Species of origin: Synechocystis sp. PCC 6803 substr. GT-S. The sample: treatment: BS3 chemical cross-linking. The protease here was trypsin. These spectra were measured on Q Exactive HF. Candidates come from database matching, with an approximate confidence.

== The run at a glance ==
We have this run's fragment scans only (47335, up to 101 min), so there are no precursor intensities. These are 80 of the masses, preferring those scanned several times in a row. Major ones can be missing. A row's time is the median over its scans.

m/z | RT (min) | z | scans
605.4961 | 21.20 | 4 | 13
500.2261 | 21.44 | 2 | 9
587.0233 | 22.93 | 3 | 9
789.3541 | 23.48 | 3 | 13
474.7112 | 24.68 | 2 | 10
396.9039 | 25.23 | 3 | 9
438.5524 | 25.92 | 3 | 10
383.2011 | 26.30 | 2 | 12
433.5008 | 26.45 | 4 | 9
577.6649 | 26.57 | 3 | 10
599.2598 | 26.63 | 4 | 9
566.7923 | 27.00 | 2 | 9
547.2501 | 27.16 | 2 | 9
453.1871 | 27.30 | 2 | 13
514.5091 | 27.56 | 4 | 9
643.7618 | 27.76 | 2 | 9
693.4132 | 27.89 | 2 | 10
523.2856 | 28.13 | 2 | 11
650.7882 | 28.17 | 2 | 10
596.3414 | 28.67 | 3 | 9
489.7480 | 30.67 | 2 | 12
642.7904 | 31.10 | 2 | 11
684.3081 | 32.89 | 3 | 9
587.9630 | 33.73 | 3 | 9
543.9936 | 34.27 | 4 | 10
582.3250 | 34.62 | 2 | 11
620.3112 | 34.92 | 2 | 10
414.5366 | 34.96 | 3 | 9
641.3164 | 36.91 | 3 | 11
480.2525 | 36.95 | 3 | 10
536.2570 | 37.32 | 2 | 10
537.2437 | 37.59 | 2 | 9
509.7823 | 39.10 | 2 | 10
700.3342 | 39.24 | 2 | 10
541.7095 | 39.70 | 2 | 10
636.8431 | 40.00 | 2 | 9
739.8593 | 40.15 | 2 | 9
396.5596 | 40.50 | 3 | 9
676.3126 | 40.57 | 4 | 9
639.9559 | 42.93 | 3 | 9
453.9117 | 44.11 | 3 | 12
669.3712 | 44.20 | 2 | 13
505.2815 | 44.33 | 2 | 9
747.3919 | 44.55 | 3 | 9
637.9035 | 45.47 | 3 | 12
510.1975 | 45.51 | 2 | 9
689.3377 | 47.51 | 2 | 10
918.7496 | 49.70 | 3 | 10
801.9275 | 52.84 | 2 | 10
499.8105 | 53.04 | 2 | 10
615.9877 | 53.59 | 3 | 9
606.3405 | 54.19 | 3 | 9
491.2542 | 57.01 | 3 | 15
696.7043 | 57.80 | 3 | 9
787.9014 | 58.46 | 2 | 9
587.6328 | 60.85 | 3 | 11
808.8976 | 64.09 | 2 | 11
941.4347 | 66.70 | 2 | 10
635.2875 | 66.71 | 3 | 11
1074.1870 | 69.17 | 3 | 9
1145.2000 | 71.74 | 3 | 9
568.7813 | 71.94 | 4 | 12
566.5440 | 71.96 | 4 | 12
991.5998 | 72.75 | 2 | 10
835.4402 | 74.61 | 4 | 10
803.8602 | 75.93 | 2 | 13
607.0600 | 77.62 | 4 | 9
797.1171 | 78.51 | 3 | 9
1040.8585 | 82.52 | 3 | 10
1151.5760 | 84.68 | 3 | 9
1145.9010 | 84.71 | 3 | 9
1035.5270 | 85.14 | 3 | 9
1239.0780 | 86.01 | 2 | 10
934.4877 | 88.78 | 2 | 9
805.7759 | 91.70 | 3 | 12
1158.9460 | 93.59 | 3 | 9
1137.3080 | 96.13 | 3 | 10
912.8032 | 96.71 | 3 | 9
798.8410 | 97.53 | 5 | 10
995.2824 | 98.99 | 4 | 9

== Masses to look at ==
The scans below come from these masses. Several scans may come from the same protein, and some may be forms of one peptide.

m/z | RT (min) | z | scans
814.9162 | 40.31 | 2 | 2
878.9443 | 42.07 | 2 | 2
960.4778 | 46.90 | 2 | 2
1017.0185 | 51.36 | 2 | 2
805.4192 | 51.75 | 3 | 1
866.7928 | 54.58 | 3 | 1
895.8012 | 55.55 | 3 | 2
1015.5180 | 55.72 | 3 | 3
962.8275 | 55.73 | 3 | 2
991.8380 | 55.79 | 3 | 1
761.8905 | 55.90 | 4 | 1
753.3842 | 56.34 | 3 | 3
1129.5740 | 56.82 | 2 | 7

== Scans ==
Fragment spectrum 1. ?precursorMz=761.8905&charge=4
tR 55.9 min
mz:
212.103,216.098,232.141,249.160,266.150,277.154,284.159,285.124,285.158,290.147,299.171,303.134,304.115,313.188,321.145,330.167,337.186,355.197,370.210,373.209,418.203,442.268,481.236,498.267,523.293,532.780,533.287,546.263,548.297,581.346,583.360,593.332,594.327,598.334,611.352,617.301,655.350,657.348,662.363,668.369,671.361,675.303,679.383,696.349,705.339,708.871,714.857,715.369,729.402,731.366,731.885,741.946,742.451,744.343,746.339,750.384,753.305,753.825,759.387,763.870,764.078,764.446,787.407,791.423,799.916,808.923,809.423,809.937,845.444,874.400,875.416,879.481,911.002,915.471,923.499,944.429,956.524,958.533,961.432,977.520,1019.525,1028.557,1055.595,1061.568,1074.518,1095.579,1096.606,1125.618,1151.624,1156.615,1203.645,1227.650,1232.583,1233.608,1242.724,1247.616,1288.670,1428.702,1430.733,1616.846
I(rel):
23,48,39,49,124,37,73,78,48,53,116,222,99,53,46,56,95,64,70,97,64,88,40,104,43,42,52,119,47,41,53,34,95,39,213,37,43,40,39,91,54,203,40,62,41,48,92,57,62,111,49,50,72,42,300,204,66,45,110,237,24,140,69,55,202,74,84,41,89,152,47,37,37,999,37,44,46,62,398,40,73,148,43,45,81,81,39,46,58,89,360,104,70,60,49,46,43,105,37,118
Shortlist:
1. ASGGSSLARPQLYQTVPVSAISQAEQQDR: 98%
Annotated peaks: 216.098 -> b3, 266.150 -> internal PVS-H2O, 284.159 -> internal PVS, 290.147 -> y2, 355.197 -> internal PVSA, 418.203 -> y3, 546.263 -> y4, 675.303 -> y5, 708.871 -> b14 2+, 714.857 -> y13 2+, 746.339 -> y6, 750.384 -> b15-H2O 2+, 759.387 -> b15 2+, 787.407 -> b9, 799.916 -> b16-H2O 2+, 808.923 -> b16 2+, 809.423 -> b16 2+ M+1, 874.400 -> y7, 961.432 -> y8, 977.520 -> b20-NH3 2+, 1074.518 -> y9, 1125.618 -> b12, 1232.583 -> y11, 1288.670 -> b13, 1428.702 -> y13, 1616.846 -> b16

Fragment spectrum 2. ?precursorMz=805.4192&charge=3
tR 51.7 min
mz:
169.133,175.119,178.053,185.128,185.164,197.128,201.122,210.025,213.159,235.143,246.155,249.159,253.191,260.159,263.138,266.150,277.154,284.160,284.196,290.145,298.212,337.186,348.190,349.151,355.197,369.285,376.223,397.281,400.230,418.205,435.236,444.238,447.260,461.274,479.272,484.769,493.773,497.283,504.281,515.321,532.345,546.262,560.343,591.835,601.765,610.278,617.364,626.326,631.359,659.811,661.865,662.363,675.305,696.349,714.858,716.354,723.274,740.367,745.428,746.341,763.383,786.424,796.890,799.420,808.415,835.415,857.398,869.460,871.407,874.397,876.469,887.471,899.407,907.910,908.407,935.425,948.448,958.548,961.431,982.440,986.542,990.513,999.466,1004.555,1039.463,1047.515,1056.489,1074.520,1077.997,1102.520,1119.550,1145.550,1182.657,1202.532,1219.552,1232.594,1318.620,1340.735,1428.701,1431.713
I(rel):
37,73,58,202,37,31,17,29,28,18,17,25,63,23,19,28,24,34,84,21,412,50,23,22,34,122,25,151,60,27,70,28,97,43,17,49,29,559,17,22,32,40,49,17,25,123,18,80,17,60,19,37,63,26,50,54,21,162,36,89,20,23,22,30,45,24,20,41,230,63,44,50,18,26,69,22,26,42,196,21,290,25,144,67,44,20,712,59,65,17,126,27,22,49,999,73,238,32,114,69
Compared with scan 1, the neutral mass is about 630.30 Da lighter. The peaks in common include that scan's y5, y6, y7, y8, y9, y11, y13 and y13 2+. Moved by the same mass, divided by the ion's charge: that scan's b15 2+ to 444.238 (b7 2+ here), b16 to 986.542 (b8 here), b16 2+ to 493.773 (b8 2+ here).
Shortlist:
1. RPQLYQTVPVSAISQAEQQDR: 99%
Annotated peaks: 175.119 -> y1, 266.150 -> internal PVS-H2O, 284.160 -> internal PVS, 290.145 -> y2, 355.197 -> internal PVSA, 418.205 -> y3, 435.236 -> b7-H2O 2+, 444.238 -> b7 2+, 484.769 -> b8-H2O 2+, 493.773 -> b8 2+, 546.262 -> y4, 591.835 -> b10 2+, 661.865 -> b12-H2O 2+, 662.363 -> b12-NH3 2+, 675.305 -> y5, 714.858 -> y13 2+, 746.341 -> y6, 786.424 -> b6, 799.420 -> precursor-H2O 3+, 869.460 -> b7-H2O, 874.397 -> y7, 887.471 -> b7, 958.548 -> a8, 961.431 -> y8, 986.542 -> b8, 990.513 -> b18-NH3 2+, 1074.520 -> y9, 1145.550 -> y10, 1182.657 -> b10, 1232.594 -> y11, 1340.735 -> b12, 1428.701 -> y13

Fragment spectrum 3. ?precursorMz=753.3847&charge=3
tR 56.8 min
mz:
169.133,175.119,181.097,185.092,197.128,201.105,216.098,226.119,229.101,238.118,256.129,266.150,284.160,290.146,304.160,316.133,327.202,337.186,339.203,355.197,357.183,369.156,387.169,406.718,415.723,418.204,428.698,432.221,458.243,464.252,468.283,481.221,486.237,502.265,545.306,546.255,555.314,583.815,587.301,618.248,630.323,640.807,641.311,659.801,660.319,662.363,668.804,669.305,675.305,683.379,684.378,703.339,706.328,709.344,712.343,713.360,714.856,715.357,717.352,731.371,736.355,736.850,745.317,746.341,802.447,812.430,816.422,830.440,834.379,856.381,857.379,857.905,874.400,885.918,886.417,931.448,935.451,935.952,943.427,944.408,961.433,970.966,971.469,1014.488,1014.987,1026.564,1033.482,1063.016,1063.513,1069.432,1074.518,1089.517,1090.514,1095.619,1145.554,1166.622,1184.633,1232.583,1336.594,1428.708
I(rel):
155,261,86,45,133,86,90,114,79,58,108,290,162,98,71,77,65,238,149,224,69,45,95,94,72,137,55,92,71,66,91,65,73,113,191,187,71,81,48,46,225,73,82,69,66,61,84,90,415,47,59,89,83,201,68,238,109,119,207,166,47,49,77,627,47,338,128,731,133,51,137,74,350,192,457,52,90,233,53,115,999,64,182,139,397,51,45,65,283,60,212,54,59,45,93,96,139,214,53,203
Against scan 2, this peptide measures about 156.10 Da lighter. Shared peaks include that scan's y6, y7, y8, y9, y10, y11, y13 and y13 2+. Shifted by that mass: that scan's b6 to 630.323 (b5 here), b7 to 731.371 (b6 here), b8 to 830.440 (b7 here), b10 to 1026.564 (b9 here), b12 to 1184.633 (b11 here).
Shortlist:
1. PQLYQTVPVSAISQAEQQDR: 99%
Annotated peaks: 169.133 -> internal VP-CO, 175.119 -> y1, 197.128 -> internal VP, 216.098 -> internal SQ, 226.119 -> b2, 266.150 -> internal PVS-H2O, 284.160 -> internal PVS, 290.146 -> y2, 339.203 -> b3, 355.197 -> internal PVSA, 418.204 -> y3, 428.698 -> y7-H2O 2+, 468.283 -> internal PVSAI, 481.221 -> y8 2+, 502.265 -> b4, 555.314 -> internal PVSAIS, 630.323 -> b5, 675.305 -> y5, 713.360 -> b6-H2O, 714.856 -> y13 2+, 715.357 -> y13 2+ M+1, 731.371 -> b6, 746.341 -> y6, 802.447 -> a7, 812.430 -> b7-H2O, 830.440 -> b7, 857.379 -> y7-NH3, 874.400 -> y7, 943.427 -> y8-H2O, 944.408 -> y8-NH3, 961.433 -> y8, 1026.564 -> b9, 1074.518 -> y9, 1145.554 -> y10, 1166.622 -> b11-H2O, 1184.633 -> b11, 1232.583 -> y11, 1428.708 -> y13

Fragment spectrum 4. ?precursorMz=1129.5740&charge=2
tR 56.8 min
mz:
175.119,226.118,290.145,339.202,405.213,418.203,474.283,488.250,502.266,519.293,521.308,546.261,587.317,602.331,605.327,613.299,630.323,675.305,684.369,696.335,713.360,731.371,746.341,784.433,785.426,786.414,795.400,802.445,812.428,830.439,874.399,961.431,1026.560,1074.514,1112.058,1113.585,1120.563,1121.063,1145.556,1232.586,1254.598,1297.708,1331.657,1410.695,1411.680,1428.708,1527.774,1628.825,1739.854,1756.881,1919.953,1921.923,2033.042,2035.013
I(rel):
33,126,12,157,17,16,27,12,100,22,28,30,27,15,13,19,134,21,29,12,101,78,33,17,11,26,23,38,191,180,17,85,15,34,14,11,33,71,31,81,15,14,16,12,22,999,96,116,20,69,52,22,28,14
The same neutral mass as scan 3, at another charge and at about the same time. The peaks in common include that scan's y5, y6, y7, y8, y9, y10, y11 and y13.
Shortlist:
1. PQLYQTVPVSAISQAEQQDR: 99%
Annotated peaks: 175.119 -> y1, 226.118 -> b2, 290.145 -> y2, 339.202 -> b3, 405.213 -> internal QLY, 418.203 -> y3, 502.266 -> b4, 546.261 -> y4, 602.331 -> a5, 613.299 -> b5-NH3, 630.323 -> b5, 675.305 -> y5, 713.360 -> b6-H2O, 731.371 -> b6, 746.341 -> y6, 802.445 -> a7, 812.428 -> b7-H2O, 830.439 -> b7, 874.399 -> y7, 961.431 -> y8, 1026.560 -> b9, 1074.514 -> y9, 1113.585 -> b10, 1120.563 -> precursor-H2O 2+, 1121.063 -> precursor-NH3 2+, 1145.556 -> y10, 1232.586 -> y11, 1297.708 -> b12, 1331.657 -> y12, 1410.695 -> y13-H2O, 1411.680 -> y13-NH3, 1428.708 -> y13, 1527.774 -> y14, 1628.825 -> y15, 1739.854 -> y16-NH3, 1756.881 -> y16, 1919.953 -> y17, 2033.042 -> y18

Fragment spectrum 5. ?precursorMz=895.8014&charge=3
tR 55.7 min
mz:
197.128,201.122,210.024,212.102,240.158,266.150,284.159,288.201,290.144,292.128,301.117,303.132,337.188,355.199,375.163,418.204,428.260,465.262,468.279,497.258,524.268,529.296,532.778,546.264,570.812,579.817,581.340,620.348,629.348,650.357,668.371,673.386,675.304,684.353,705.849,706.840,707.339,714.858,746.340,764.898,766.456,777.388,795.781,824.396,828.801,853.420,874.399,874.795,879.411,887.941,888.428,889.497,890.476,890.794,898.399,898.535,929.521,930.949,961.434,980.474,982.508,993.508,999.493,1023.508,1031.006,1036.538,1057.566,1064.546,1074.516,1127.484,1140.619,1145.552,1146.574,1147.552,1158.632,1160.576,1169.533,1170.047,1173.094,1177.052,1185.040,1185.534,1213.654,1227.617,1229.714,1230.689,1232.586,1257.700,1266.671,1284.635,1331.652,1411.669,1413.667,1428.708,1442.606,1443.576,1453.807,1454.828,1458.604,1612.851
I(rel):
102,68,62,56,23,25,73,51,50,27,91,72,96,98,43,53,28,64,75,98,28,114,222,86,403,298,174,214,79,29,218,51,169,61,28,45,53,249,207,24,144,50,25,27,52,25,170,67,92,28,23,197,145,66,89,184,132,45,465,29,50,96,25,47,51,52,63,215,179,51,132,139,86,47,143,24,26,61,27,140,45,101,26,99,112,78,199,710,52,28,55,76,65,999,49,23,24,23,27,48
Against scan 2, this peptide measures about 271.15 Da heavier. The peaks in common include that scan's y6, y7, y8, y9, y10, y11, y13 and y13 2+. Shifted by that mass, divided by the ion's charge: scan 2's b6 to 1057.566 (b9 here), b7 to 1158.632 (b10 here), b7 2+ to 579.817 (b10 2+ here), b8 to 1257.700 (b11 here), b8 2+ to 629.348 (b11 2+ here).
Shortlist:
1. SLARPQLYQTVPVSAISQAEQQDR: 99%
Annotated peaks: 197.128 -> internal VP, 201.122 -> b2, 266.150 -> internal PVS-H2O, 284.159 -> internal PVS, 290.144 -> y2, 292.128 -> internal YQ, 355.199 -> internal PVSA, 418.204 -> y3, 428.260 -> b4, 465.262 -> b8 2+, 468.279 -> internal PVSAI, 529.296 -> b9 2+, 546.264 -> y4, 570.812 -> b10-H2O 2+, 579.817 -> b10 2+, 620.348 -> b11-H2O 2+, 629.348 -> b11 2+, 675.304 -> y5, 705.849 -> y13-H2O 2+, 714.858 -> y13 2+, 746.340 -> y6, 766.456 -> b7, 874.399 -> y7, 929.521 -> b8, 961.434 -> y8, 1057.566 -> b9, 1074.516 -> y9, 1140.619 -> b10-H2O, 1145.552 -> y10, 1158.632 -> b10, 1232.586 -> y11, 1257.700 -> b11, 1331.652 -> y12, 1411.669 -> y13-NH3, 1428.708 -> y13, 1453.807 -> b13

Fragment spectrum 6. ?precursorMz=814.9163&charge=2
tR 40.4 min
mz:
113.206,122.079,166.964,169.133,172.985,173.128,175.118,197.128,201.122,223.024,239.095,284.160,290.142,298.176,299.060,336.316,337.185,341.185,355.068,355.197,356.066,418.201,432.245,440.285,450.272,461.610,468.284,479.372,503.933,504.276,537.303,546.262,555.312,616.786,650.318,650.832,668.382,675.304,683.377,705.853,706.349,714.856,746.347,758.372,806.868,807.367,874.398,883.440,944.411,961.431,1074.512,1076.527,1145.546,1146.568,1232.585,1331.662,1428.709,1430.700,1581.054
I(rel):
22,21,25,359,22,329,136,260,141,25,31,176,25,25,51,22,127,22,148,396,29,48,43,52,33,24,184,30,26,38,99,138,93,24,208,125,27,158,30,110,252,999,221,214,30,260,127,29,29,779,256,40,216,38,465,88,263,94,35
Compared with scan 3, this peptide measures about 629.31 Da lighter. The peaks in common include that scan's y6, y7, y8, y9, y10, y11, y13 and y13 2+. Shifted by that mass: that scan's b7 to 201.122 (b2 here), b11 to 555.312 (b6 here).
Shortlist:
1. TVPVSAISQAEQQDR: 99%
Annotated peaks: 169.133 -> internal VP-CO, 173.128 -> a2, 175.118 -> y1, 197.128 -> internal VP, 201.122 -> b2, 284.160 -> internal PVS, 290.142 -> y2, 298.176 -> b3, 355.197 -> internal PVSA, 418.201 -> y3, 468.284 -> internal PVSAI, 537.303 -> b6-H2O, 546.262 -> y4, 555.312 -> b6, 616.786 -> y11 2+, 675.304 -> y5, 705.853 -> y13-H2O 2+, 706.349 -> y13-NH3 2+, 714.856 -> y13 2+, 746.347 -> y6, 874.398 -> y7, 944.411 -> y8-NH3, 961.431 -> y8, 1074.512 -> y9, 1145.546 -> y10, 1232.585 -> y11, 1331.662 -> y12, 1428.709 -> y13

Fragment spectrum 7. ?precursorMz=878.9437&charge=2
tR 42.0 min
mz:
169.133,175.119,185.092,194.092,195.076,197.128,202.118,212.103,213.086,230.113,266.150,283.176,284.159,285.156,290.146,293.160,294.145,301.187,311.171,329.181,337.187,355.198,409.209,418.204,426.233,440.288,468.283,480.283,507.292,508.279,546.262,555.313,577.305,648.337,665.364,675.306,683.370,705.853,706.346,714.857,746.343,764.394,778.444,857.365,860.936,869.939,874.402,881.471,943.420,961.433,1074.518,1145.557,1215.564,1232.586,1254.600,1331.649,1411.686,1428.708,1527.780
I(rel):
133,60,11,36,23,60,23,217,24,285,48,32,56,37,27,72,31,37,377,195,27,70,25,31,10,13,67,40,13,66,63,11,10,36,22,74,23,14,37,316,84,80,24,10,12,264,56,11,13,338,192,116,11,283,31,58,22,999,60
Against scan 6, this peptide measures about 128.05 Da heavier. The peaks in common include scan 6's y7, y8, y9, y10, y11, y12, y13 and y13 2+. Shifted by that mass: that scan's b2 to 329.181 (b3 here), b3 to 426.233 (b4 here), b6 to 683.370 (b7 here).
Shortlist:
1. QTVPVSAISQAEQQDR: 99%
Annotated peaks: 169.133 -> internal VP-CO, 175.119 -> y1, 197.128 -> internal VP, 202.118 -> a2, 212.103 -> b2-H2O, 213.086 -> b2-NH3, 230.113 -> b2, 266.150 -> internal PVS-H2O, 284.159 -> internal PVS, 290.146 -> y2, 301.187 -> a3, 311.171 -> b3-H2O, 329.181 -> b3, 355.198 -> internal PVSA, 409.209 -> b4-NH3, 418.204 -> y3, 426.233 -> b4, 468.283 -> internal PVSAI, 507.292 -> b5-H2O, 508.279 -> b5-NH3, 546.262 -> y4, 555.313 -> internal PVSAIS, 665.364 -> b7-H2O, 675.306 -> y5, 683.370 -> b7, 705.853 -> y13-H2O 2+, 706.346 -> y13-NH3 2+, 714.857 -> y13 2+, 746.343 -> y6, 764.394 -> y14 2+, 778.444 -> b8-H2O, 869.939 -> precursor-H2O 2+, 874.402 -> y7, 943.420 -> y8-H2O, 961.433 -> y8, 1074.518 -> y9, 1145.557 -> y10, 1215.564 -> y11-NH3, 1232.586 -> y11, 1331.649 -> y12, 1411.686 -> y13-NH3, 1428.708 -> y13, 1527.780 -> y14

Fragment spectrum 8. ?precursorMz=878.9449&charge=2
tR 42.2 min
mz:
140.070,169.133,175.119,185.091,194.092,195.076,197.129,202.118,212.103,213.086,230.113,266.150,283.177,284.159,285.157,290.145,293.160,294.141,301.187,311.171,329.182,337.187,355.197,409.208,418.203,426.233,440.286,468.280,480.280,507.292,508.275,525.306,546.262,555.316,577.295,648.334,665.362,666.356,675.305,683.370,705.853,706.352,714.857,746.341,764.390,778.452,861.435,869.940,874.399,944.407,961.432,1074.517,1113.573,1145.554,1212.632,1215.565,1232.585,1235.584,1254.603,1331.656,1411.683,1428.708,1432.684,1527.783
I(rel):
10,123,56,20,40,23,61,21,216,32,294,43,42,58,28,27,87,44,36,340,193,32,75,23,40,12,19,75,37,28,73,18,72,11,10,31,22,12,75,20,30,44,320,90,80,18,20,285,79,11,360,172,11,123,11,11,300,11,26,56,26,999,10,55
The same precursor as scan 7 and at about the same time. The peaks in common include scan 7's y9, y10, y11, y12, y13, y13 2+, y14 and y14 2+.
Shortlist:
1. QTVPVSAISQAEQQDR: 99%
Annotated peaks: 169.133 -> internal VP-CO, 175.119 -> y1, 197.129 -> internal VP, 202.118 -> a2, 212.103 -> b2-H2O, 213.086 -> b2-NH3, 230.113 -> b2, 266.150 -> internal PVS-H2O, 284.159 -> internal PVS, 290.145 -> y2, 301.187 -> a3, 311.171 -> b3-H2O, 329.182 -> b3, 355.197 -> internal PVSA, 409.208 -> b4-NH3, 418.203 -> y3, 426.233 -> b4, 468.280 -> internal PVSAI, 507.292 -> b5-H2O, 508.275 -> b5-NH3, 525.306 -> b5, 546.262 -> y4, 555.316 -> internal PVSAIS, 665.362 -> b7-H2O, 675.305 -> y5, 683.370 -> b7, 705.853 -> y13-H2O 2+, 706.352 -> y13-H2O 2+ M+1, 714.857 -> y13 2+, 746.341 -> y6, 764.390 -> y14 2+, 778.452 -> b8-H2O, 869.940 -> precursor-H2O 2+, 874.399 -> y7, 944.407 -> y8-NH3, 961.432 -> y8, 1074.517 -> y9, 1145.554 -> y10, 1215.565 -> y11-NH3, 1232.585 -> y11, 1331.656 -> y12, 1411.683 -> y13-NH3, 1428.708 -> y13, 1527.783 -> y14

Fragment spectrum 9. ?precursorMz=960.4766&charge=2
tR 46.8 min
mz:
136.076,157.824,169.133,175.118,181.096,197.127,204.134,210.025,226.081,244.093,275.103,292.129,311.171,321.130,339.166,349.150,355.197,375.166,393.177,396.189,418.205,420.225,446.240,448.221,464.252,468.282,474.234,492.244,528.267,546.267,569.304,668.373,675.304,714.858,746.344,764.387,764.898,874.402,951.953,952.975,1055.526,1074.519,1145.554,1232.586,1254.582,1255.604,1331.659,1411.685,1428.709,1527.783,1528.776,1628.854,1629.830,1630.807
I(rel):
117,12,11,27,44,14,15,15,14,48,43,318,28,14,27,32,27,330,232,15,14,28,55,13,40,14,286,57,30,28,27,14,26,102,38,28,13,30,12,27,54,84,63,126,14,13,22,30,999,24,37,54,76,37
Relative to scan 8, the neutral mass is about 163.06 Da heavier. Recurring here: that scan's y9, y10, y11, y12, y13, y13 2+, y14 and y14 2+. Shifted by that mass: that scan's b2 to 393.177 (b3 here), b3 to 492.244 (b4 here).
Shortlist:
1. YQTVPVSAISQAEQQDR: 99%
Annotated peaks: 136.076 -> immonium Y, 169.133 -> internal VP-CO, 175.118 -> y1, 197.127 -> internal VP, 244.093 -> internal QD, 275.103 -> b2-NH3, 292.129 -> b2, 355.197 -> internal PVSA, 375.166 -> b3-H2O, 393.177 -> b3, 418.205 -> y3, 464.252 -> a4, 468.282 -> internal PVSAI, 474.234 -> b4-H2O, 492.244 -> b4, 546.267 -> y4, 675.304 -> y5, 714.858 -> y13 2+, 746.344 -> y6, 764.387 -> y14 2+, 874.402 -> y7, 951.953 -> precursor-NH3 2+, 1074.519 -> y9, 1145.554 -> y10, 1232.586 -> y11, 1331.659 -> y12, 1411.685 -> y13-NH3, 1428.709 -> y13, 1527.783 -> y14, 1528.776 -> y14 M+1, 1630.807 -> b15

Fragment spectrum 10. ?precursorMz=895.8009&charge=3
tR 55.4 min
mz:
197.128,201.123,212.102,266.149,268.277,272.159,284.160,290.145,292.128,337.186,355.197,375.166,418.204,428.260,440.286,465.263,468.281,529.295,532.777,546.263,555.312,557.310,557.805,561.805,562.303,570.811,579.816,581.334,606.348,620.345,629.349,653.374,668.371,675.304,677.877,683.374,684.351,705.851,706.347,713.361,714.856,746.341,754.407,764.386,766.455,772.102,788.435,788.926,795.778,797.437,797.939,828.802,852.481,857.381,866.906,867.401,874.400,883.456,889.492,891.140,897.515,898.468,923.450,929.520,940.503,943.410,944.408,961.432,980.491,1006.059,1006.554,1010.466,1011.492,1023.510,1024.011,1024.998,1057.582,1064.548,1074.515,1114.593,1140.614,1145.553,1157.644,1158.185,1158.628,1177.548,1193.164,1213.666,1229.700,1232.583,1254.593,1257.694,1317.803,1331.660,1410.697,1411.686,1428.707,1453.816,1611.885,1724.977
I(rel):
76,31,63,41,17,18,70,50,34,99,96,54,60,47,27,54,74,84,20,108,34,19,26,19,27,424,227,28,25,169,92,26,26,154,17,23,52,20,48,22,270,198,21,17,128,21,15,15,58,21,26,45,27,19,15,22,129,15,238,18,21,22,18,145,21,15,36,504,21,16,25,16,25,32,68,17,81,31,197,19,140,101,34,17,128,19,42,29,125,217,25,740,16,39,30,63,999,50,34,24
The same precursor as scan 5 and at about the same time. Recurring here: scan 5's y7, y8, y9, y10, y11, y12, y13 and y13 2+.
Shortlist:
1. SLARPQLYQTVPVSAISQAEQQDR: 99%
Annotated peaks: 197.128 -> internal VP, 201.123 -> b2, 266.149 -> internal PVS-H2O, 272.159 -> b3, 284.160 -> internal PVS, 290.145 -> y2, 292.128 -> internal YQ, 355.197 -> internal PVSA, 418.204 -> y3, 428.260 -> b4, 465.263 -> b8 2+, 468.281 -> internal PVSAI, 529.295 -> b9 2+, 546.263 -> y4, 555.312 -> internal PVSAIS, 570.811 -> b10-H2O 2+, 579.816 -> b10 2+, 620.345 -> b11-H2O 2+, 629.349 -> b11 2+, 653.374 -> b6, 675.304 -> y5, 677.877 -> b12 2+, 705.851 -> y13-H2O 2+, 706.347 -> y13-NH3 2+, 714.856 -> y13 2+, 746.341 -> y6, 764.386 -> y14 2+, 766.455 -> b7, 797.437 -> b15-H2O 2+, 797.939 -> b15-NH3 2+, 857.381 -> y7-NH3, 874.400 -> y7, 929.520 -> b8, 944.408 -> y8-NH3, 961.432 -> y8, 1006.059 -> b19 2+, 1006.554 -> b19 2+ M+1, 1057.582 -> b9, 1074.515 -> y9, 1140.614 -> b10-H2O, 1145.553 -> y10, 1158.628 -> b10, 1229.700 -> a11, 1232.583 -> y11, 1257.694 -> b11, 1331.660 -> y12, 1410.697 -> y13-H2O, 1411.686 -> y13-NH3, 1428.707 -> y13, 1453.816 -> b13, 1611.885 -> b15, 1724.977 -> b16

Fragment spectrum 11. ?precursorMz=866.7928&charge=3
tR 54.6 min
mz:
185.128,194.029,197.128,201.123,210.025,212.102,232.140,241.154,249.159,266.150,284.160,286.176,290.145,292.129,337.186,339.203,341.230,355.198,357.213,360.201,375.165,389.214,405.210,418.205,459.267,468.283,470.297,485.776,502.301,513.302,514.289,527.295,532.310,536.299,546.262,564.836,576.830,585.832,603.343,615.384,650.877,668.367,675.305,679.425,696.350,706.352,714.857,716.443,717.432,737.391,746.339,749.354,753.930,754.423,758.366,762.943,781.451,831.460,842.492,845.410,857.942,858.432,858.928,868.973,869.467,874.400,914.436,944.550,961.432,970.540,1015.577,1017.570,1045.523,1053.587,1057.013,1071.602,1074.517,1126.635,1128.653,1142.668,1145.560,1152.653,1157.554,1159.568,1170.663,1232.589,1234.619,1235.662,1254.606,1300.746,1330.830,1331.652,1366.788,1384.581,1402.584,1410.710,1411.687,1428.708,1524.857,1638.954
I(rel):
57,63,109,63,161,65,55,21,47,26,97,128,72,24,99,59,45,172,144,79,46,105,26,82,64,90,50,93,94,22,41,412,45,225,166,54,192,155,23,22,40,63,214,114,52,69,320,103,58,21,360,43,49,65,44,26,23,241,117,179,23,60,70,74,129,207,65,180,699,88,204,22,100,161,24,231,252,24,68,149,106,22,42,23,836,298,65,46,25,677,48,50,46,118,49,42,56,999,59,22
Compared with scan 10, this peptide measures about 87.02 Da lighter. Recurring here: that scan's y7, y8, y9, y10, y11, y12, y13 and y13 2+. Moved by the same mass, divided by the ion's charge: that scan's b4 to 341.230 (b3 here), b7 to 679.425 (b6 here), b8 to 842.492 (b7 here), b9 to 970.540 (b8 here), b9 2+ to 485.776 (b8 2+ here).
Shortlist:
1. LARPQLYQTVPVSAISQAEQQDR: 99%
Annotated peaks: 185.128 -> b2, 197.128 -> internal VP, 201.123 -> internal TV, 266.150 -> internal PVS-H2O, 284.160 -> internal PVS, 290.145 -> y2, 292.129 -> internal YQ, 339.203 -> internal PQL, 341.230 -> b3, 355.198 -> internal PVSA, 405.210 -> internal QLY, 418.205 -> y3, 468.283 -> internal PVSAI, 485.776 -> b8 2+, 527.295 -> b9-H2O 2+, 536.299 -> b9 2+, 546.262 -> y4, 576.830 -> b10-H2O 2+, 585.832 -> b10 2+, 675.305 -> y5, 679.425 -> b6, 706.352 -> y13-NH3 2+, 714.857 -> y13 2+, 746.339 -> y6, 753.930 -> b14-H2O 2+, 754.423 -> b14-NH3 2+, 842.492 -> b7, 874.400 -> y7, 961.432 -> y8, 970.540 -> b8, 1053.587 -> b9-H2O, 1071.602 -> b9, 1074.517 -> y9, 1142.668 -> a10, 1145.560 -> y10, 1152.653 -> b10-H2O, 1170.663 -> b10, 1232.589 -> y11, 1234.619 -> y22-NH3 2+, 1331.652 -> y12, 1366.788 -> b12, 1410.710 -> y13-H2O, 1411.687 -> y13-NH3, 1428.708 -> y13, 1524.857 -> b14

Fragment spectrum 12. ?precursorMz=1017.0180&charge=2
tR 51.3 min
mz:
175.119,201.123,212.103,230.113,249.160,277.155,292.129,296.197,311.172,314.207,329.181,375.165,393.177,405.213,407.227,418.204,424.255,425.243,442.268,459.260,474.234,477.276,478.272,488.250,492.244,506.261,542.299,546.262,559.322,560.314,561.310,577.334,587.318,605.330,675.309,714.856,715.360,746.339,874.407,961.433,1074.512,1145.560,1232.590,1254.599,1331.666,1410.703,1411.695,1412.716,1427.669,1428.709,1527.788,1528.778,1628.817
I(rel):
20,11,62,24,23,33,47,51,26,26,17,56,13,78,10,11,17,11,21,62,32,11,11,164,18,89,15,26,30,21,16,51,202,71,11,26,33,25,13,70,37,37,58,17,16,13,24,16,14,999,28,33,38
Relative to scan 9, the neutral mass is about 113.08 Da heavier. Recurring here: scan 9's y7, y9, y10, y11, y12, y13, y13 2+ and y14. Moved by the same mass: scan 9's b2 to 405.213 (b3 here), b3 to 506.261 (b4 here), b4 to 605.330 (b5 here).
Shortlist:
1. LYQTVPVSAISQAEQQDR: 99%
Annotated peaks: 175.119 -> y1, 201.123 -> internal TV, 212.103 -> internal QT-H2O, 230.113 -> internal QT, 249.160 -> a2, 277.155 -> b2, 292.129 -> internal YQ, 296.197 -> internal VPV, 311.172 -> internal QTV-H2O, 329.181 -> internal QTV, 375.165 -> internal YQT-H2O, 393.177 -> internal YQT, 405.213 -> b3, 418.204 -> y3, 488.250 -> b4-H2O, 492.244 -> internal YQTV, 506.261 -> b4, 546.262 -> y4, 577.334 -> a5, 587.318 -> b5-H2O, 605.330 -> b5, 675.309 -> y5, 714.856 -> y13 2+, 715.360 -> y13 2+ M+1, 746.339 -> y6, 874.407 -> y7, 961.433 -> y8, 1074.512 -> y9, 1145.560 -> y10, 1232.590 -> y11, 1331.666 -> y12, 1410.703 -> y13-H2O, 1411.695 -> y13-NH3, 1428.709 -> y13, 1527.788 -> y14, 1628.817 -> y15

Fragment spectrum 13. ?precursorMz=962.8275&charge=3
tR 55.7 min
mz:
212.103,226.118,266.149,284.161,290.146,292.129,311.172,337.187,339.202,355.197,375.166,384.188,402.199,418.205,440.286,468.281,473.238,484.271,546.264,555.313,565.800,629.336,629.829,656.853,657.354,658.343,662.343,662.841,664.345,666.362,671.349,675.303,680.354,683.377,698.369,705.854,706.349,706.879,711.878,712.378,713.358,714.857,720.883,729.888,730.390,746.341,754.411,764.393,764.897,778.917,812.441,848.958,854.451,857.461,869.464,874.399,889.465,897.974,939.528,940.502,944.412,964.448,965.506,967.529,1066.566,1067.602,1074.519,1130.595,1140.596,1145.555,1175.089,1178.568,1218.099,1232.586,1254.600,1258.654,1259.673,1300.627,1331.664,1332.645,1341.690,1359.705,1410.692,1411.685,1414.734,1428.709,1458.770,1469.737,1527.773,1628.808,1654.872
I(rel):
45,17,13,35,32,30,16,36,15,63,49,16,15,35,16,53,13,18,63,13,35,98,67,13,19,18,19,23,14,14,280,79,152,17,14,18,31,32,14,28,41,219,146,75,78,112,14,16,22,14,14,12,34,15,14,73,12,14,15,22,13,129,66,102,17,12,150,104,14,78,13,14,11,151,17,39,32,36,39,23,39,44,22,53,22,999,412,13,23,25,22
Relative to scan 1, the neutral mass is about 158.07 Da lighter. The peaks in common include scan 1's y4, y5, y6, y7, y9, y11, y13 and y13 2+. Shifted by that mass, divided by the ion's charge: scan 1's b9 to 629.336 (b7 here), b12 to 967.529 (b10 here), b13 to 1130.595 (b11 here), b14 2+ to 629.829 (b12 2+ here), b15 2+ to 680.354 (b13 2+ here).
Shortlist:
1. GGSSLARPQLYQTVPVSAISQAEQQDR: 99%
Annotated peaks: 226.118 -> internal PQ, 266.149 -> internal PVS-H2O, 284.161 -> internal PVS, 290.146 -> y2, 292.129 -> internal YQ, 339.202 -> internal PQL, 355.197 -> internal PVSA, 384.188 -> b5-H2O, 402.199 -> b5, 418.205 -> y3, 468.281 -> internal PVSAI, 473.238 -> b6, 484.271 -> b10 2+, 546.264 -> y4, 555.313 -> internal PVSAIS, 565.800 -> b11 2+, 629.336 -> b7, 629.829 -> b12 2+, 671.349 -> b13-H2O 2+, 675.303 -> y5, 680.354 -> b13 2+, 705.854 -> y13-H2O 2+, 706.349 -> y13-NH3 2+, 714.857 -> y13 2+, 720.883 -> b14-H2O 2+, 729.888 -> b14 2+, 730.390 -> b14 2+ M+1, 746.341 -> y6, 764.393 -> y14 2+, 764.897 -> y14 2+ M+1, 854.451 -> b9, 874.399 -> y7, 897.974 -> b18-H2O 2+, 944.412 -> y8-NH3, 967.529 -> b10, 1074.519 -> y9, 1130.595 -> b11, 1145.555 -> y10, 1232.586 -> y11, 1258.654 -> b12, 1331.664 -> y12, 1341.690 -> b13-H2O, 1359.705 -> b13, 1410.692 -> y13-H2O, 1411.685 -> y13-NH3, 1428.709 -> y13, 1458.770 -> b14, 1527.773 -> y14, 1628.808 -> y15, 1654.872 -> b16

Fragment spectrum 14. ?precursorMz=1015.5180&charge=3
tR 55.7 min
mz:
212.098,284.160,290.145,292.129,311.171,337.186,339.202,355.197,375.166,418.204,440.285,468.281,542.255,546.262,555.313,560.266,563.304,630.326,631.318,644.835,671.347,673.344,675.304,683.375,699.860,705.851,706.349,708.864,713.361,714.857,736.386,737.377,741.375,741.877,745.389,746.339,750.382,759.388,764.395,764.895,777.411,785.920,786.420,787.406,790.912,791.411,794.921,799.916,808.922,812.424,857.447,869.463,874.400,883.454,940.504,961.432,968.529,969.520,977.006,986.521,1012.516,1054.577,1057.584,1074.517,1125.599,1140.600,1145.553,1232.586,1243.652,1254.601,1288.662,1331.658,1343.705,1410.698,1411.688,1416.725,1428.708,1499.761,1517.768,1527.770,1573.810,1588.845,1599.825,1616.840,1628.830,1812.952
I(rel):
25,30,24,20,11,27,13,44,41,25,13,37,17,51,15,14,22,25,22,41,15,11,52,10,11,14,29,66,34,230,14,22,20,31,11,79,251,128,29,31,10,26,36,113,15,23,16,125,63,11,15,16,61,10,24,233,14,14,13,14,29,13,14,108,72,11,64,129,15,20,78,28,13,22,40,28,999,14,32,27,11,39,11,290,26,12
Same neutral mass as scan 1, at another charge and at about the same time. The peaks in common include scan 1's y5, y6, y7, y8, y9, y11, y13 and y13 2+.
Shortlist:
1. ASGGSSLARPQLYQTVPVSAISQAEQQDR: 99%
Annotated peaks: 284.160 -> internal PVS, 290.145 -> y2, 292.129 -> internal YQ, 339.202 -> internal PQL, 355.197 -> internal PVSA, 418.204 -> y3, 468.281 -> internal PVSAI, 542.255 -> b7-H2O, 546.262 -> y4, 555.313 -> internal PVSAIS, 560.266 -> b7, 563.304 -> b12 2+, 630.326 -> internal PQLYQ, 644.835 -> b13 2+, 675.304 -> y5, 699.860 -> b14-H2O 2+, 705.851 -> y13-H2O 2+, 706.349 -> y13-NH3 2+, 708.864 -> b14 2+, 714.857 -> y13 2+, 746.339 -> y6, 750.382 -> b15-H2O 2+, 759.388 -> b15 2+, 764.395 -> y14 2+, 764.895 -> y14 2+ M+1, 787.406 -> b9, 799.916 -> b16-H2O 2+, 808.922 -> b16 2+, 857.447 -> b17 2+, 874.400 -> y7, 961.432 -> y8, 977.006 -> b20-H2O 2+, 1012.516 -> b11, 1074.517 -> y9, 1125.599 -> b12, 1145.553 -> y10, 1232.586 -> y11, 1288.662 -> b13, 1331.658 -> y12, 1410.698 -> y13-H2O, 1411.688 -> y13-NH3, 1416.725 -> b14, 1428.708 -> y13, 1499.761 -> b15-H2O, 1517.768 -> b15, 1527.770 -> y14, 1588.845 -> a16, 1616.840 -> b16, 1628.830 -> y15, 1812.952 -> b18

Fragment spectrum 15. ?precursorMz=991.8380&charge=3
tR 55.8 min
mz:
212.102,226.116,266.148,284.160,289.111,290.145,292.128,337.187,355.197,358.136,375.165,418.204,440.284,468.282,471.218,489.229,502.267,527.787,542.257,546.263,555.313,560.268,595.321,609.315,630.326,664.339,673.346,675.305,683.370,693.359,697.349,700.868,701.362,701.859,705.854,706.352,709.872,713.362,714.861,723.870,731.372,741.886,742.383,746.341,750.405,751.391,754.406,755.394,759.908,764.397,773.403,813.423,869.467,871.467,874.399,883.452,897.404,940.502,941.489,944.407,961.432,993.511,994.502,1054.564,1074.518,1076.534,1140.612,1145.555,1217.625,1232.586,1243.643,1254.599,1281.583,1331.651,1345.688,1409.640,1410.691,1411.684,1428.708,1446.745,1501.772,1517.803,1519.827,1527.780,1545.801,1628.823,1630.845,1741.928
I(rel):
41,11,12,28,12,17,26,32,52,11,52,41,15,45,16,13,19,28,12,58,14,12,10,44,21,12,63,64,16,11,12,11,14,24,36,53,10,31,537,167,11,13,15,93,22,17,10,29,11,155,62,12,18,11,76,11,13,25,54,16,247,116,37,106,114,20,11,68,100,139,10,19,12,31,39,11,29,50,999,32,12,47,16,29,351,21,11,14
Against scan 14, this peptide measures about 71.04 Da lighter. Recurring here: that scan's y10, y11, y12, y13, y13 2+, y14, y14 2+ and y15. Moved by the same mass, divided by the ion's charge: that scan's b7 to 489.229 (b6 here), b11 to 941.489 (b10 here), b12 to 1054.564 (b11 here), b12 2+ to 527.787 (b11 2+ here), b13 to 1217.625 (b12 here).
Shortlist:
1. SGGSSLARPQLYQTVPVSAISQAEQQDR: 99%
Annotated peaks: 226.116 -> internal PQ, 266.148 -> internal PVS-H2O, 284.160 -> internal PVS, 289.111 -> b4, 290.145 -> y2, 292.128 -> internal YQ, 355.197 -> internal PVSA, 358.136 -> b5-H2O, 418.204 -> y3, 468.282 -> internal PVSAI, 471.218 -> b6-H2O, 489.229 -> b6, 502.267 -> internal PQLY, 527.787 -> b11 2+, 542.257 -> b7-H2O, 546.263 -> y4, 555.313 -> internal PVSAIS, 560.268 -> b7, 609.315 -> b12 2+, 630.326 -> internal PQLYQ, 664.339 -> b13-H2O 2+, 673.346 -> b13 2+, 675.305 -> y5, 705.854 -> y13-H2O 2+, 706.352 -> y13-NH3 2+, 714.861 -> y13 2+, 723.870 -> b14 2+, 731.372 -> internal PQLYQT, 746.341 -> y6, 755.394 -> y14-H2O 2+, 764.397 -> y14 2+, 773.403 -> b15 2+, 813.423 -> b9, 871.467 -> b17 2+, 874.399 -> y7, 941.489 -> b10, 944.407 -> y8-NH3, 961.432 -> y8, 1054.564 -> b11, 1074.518 -> y9, 1145.555 -> y10, 1217.625 -> b12, 1232.586 -> y11, 1331.651 -> y12, 1345.688 -> b13, 1410.691 -> y13-H2O, 1411.684 -> y13-NH3, 1428.708 -> y13, 1446.745 -> b14, 1517.803 -> a15, 1527.780 -> y14, 1545.801 -> b15, 1628.823 -> y15, 1741.928 -> b17

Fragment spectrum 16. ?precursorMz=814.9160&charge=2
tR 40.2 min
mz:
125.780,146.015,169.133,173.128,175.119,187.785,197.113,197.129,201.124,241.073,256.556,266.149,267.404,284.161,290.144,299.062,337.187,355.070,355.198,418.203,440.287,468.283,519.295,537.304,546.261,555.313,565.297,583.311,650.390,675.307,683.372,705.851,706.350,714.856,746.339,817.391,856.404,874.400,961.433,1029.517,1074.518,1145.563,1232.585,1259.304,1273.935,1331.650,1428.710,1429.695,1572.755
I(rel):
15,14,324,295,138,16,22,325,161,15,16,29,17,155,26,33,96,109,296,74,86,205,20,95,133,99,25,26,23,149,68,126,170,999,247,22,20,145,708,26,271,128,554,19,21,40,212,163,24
The same precursor as scan 6 and at about the same time. The peaks in common include that scan's y7, y8, y9, y10, y11, y12, y13 and y13 2+.
Shortlist:
1. TVPVSAISQAEQQDR: 99%
Annotated peaks: 169.133 -> internal VP-CO, 173.128 -> a2, 175.119 -> y1, 197.129 -> internal VP, 201.124 -> b2, 266.149 -> internal PVS-H2O, 284.161 -> internal PVS, 290.144 -> y2, 355.198 -> internal PVSA, 418.203 -> y3, 468.283 -> internal PVSAI, 537.304 -> b6-H2O, 546.261 -> y4, 555.313 -> b6, 650.390 -> b7-H2O, 675.307 -> y5, 705.851 -> y13-H2O 2+, 706.350 -> y13-NH3 2+, 714.856 -> y13 2+, 746.339 -> y6, 874.400 -> y7, 961.433 -> y8, 1074.518 -> y9, 1145.563 -> y10, 1232.585 -> y11, 1331.650 -> y12, 1428.710 -> y13

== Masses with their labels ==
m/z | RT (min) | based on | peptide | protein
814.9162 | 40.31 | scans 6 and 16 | TVPVSAISQAEQQDR | apcE
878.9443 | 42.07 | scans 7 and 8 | QTVPVSAISQAEQQDR | apcE
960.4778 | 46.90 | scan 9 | YQTVPVSAISQAEQQDR | apcE
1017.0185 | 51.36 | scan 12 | LYQTVPVSAISQAEQQDR | apcE
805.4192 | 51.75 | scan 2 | RPQLYQTVPVSAISQAEQQDR | apcE
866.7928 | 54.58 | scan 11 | LARPQLYQTVPVSAISQAEQQDR | apcE
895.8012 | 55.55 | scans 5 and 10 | SLARPQLYQTVPVSAISQAEQQDR | apcE
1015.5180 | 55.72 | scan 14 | ASGGSSLARPQLYQTVPVSAISQAEQQDR | apcE
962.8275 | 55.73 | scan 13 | GGSSLARPQLYQTVPVSAISQAEQQDR | apcE
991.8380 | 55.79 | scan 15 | SGGSSLARPQLYQTVPVSAISQAEQQDR | apcE
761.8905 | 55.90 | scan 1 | ASGGSSLARPQLYQTVPVSAISQAEQQDR | apcE
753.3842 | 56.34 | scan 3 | PQLYQTVPVSAISQAEQQDR | apcE
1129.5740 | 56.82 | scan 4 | PQLYQTVPVSAISQAEQQDR | apcE

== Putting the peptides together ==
- Scans 1, 2, 3, 4, 5, 6, 7, 8, 9, 10, 11, 12, 13, 14, 15 and 16: 11 peptides of Phycobiliprotein ApcE (apcE, Q55544). These scans cover residues 5-33 of its 896 residues.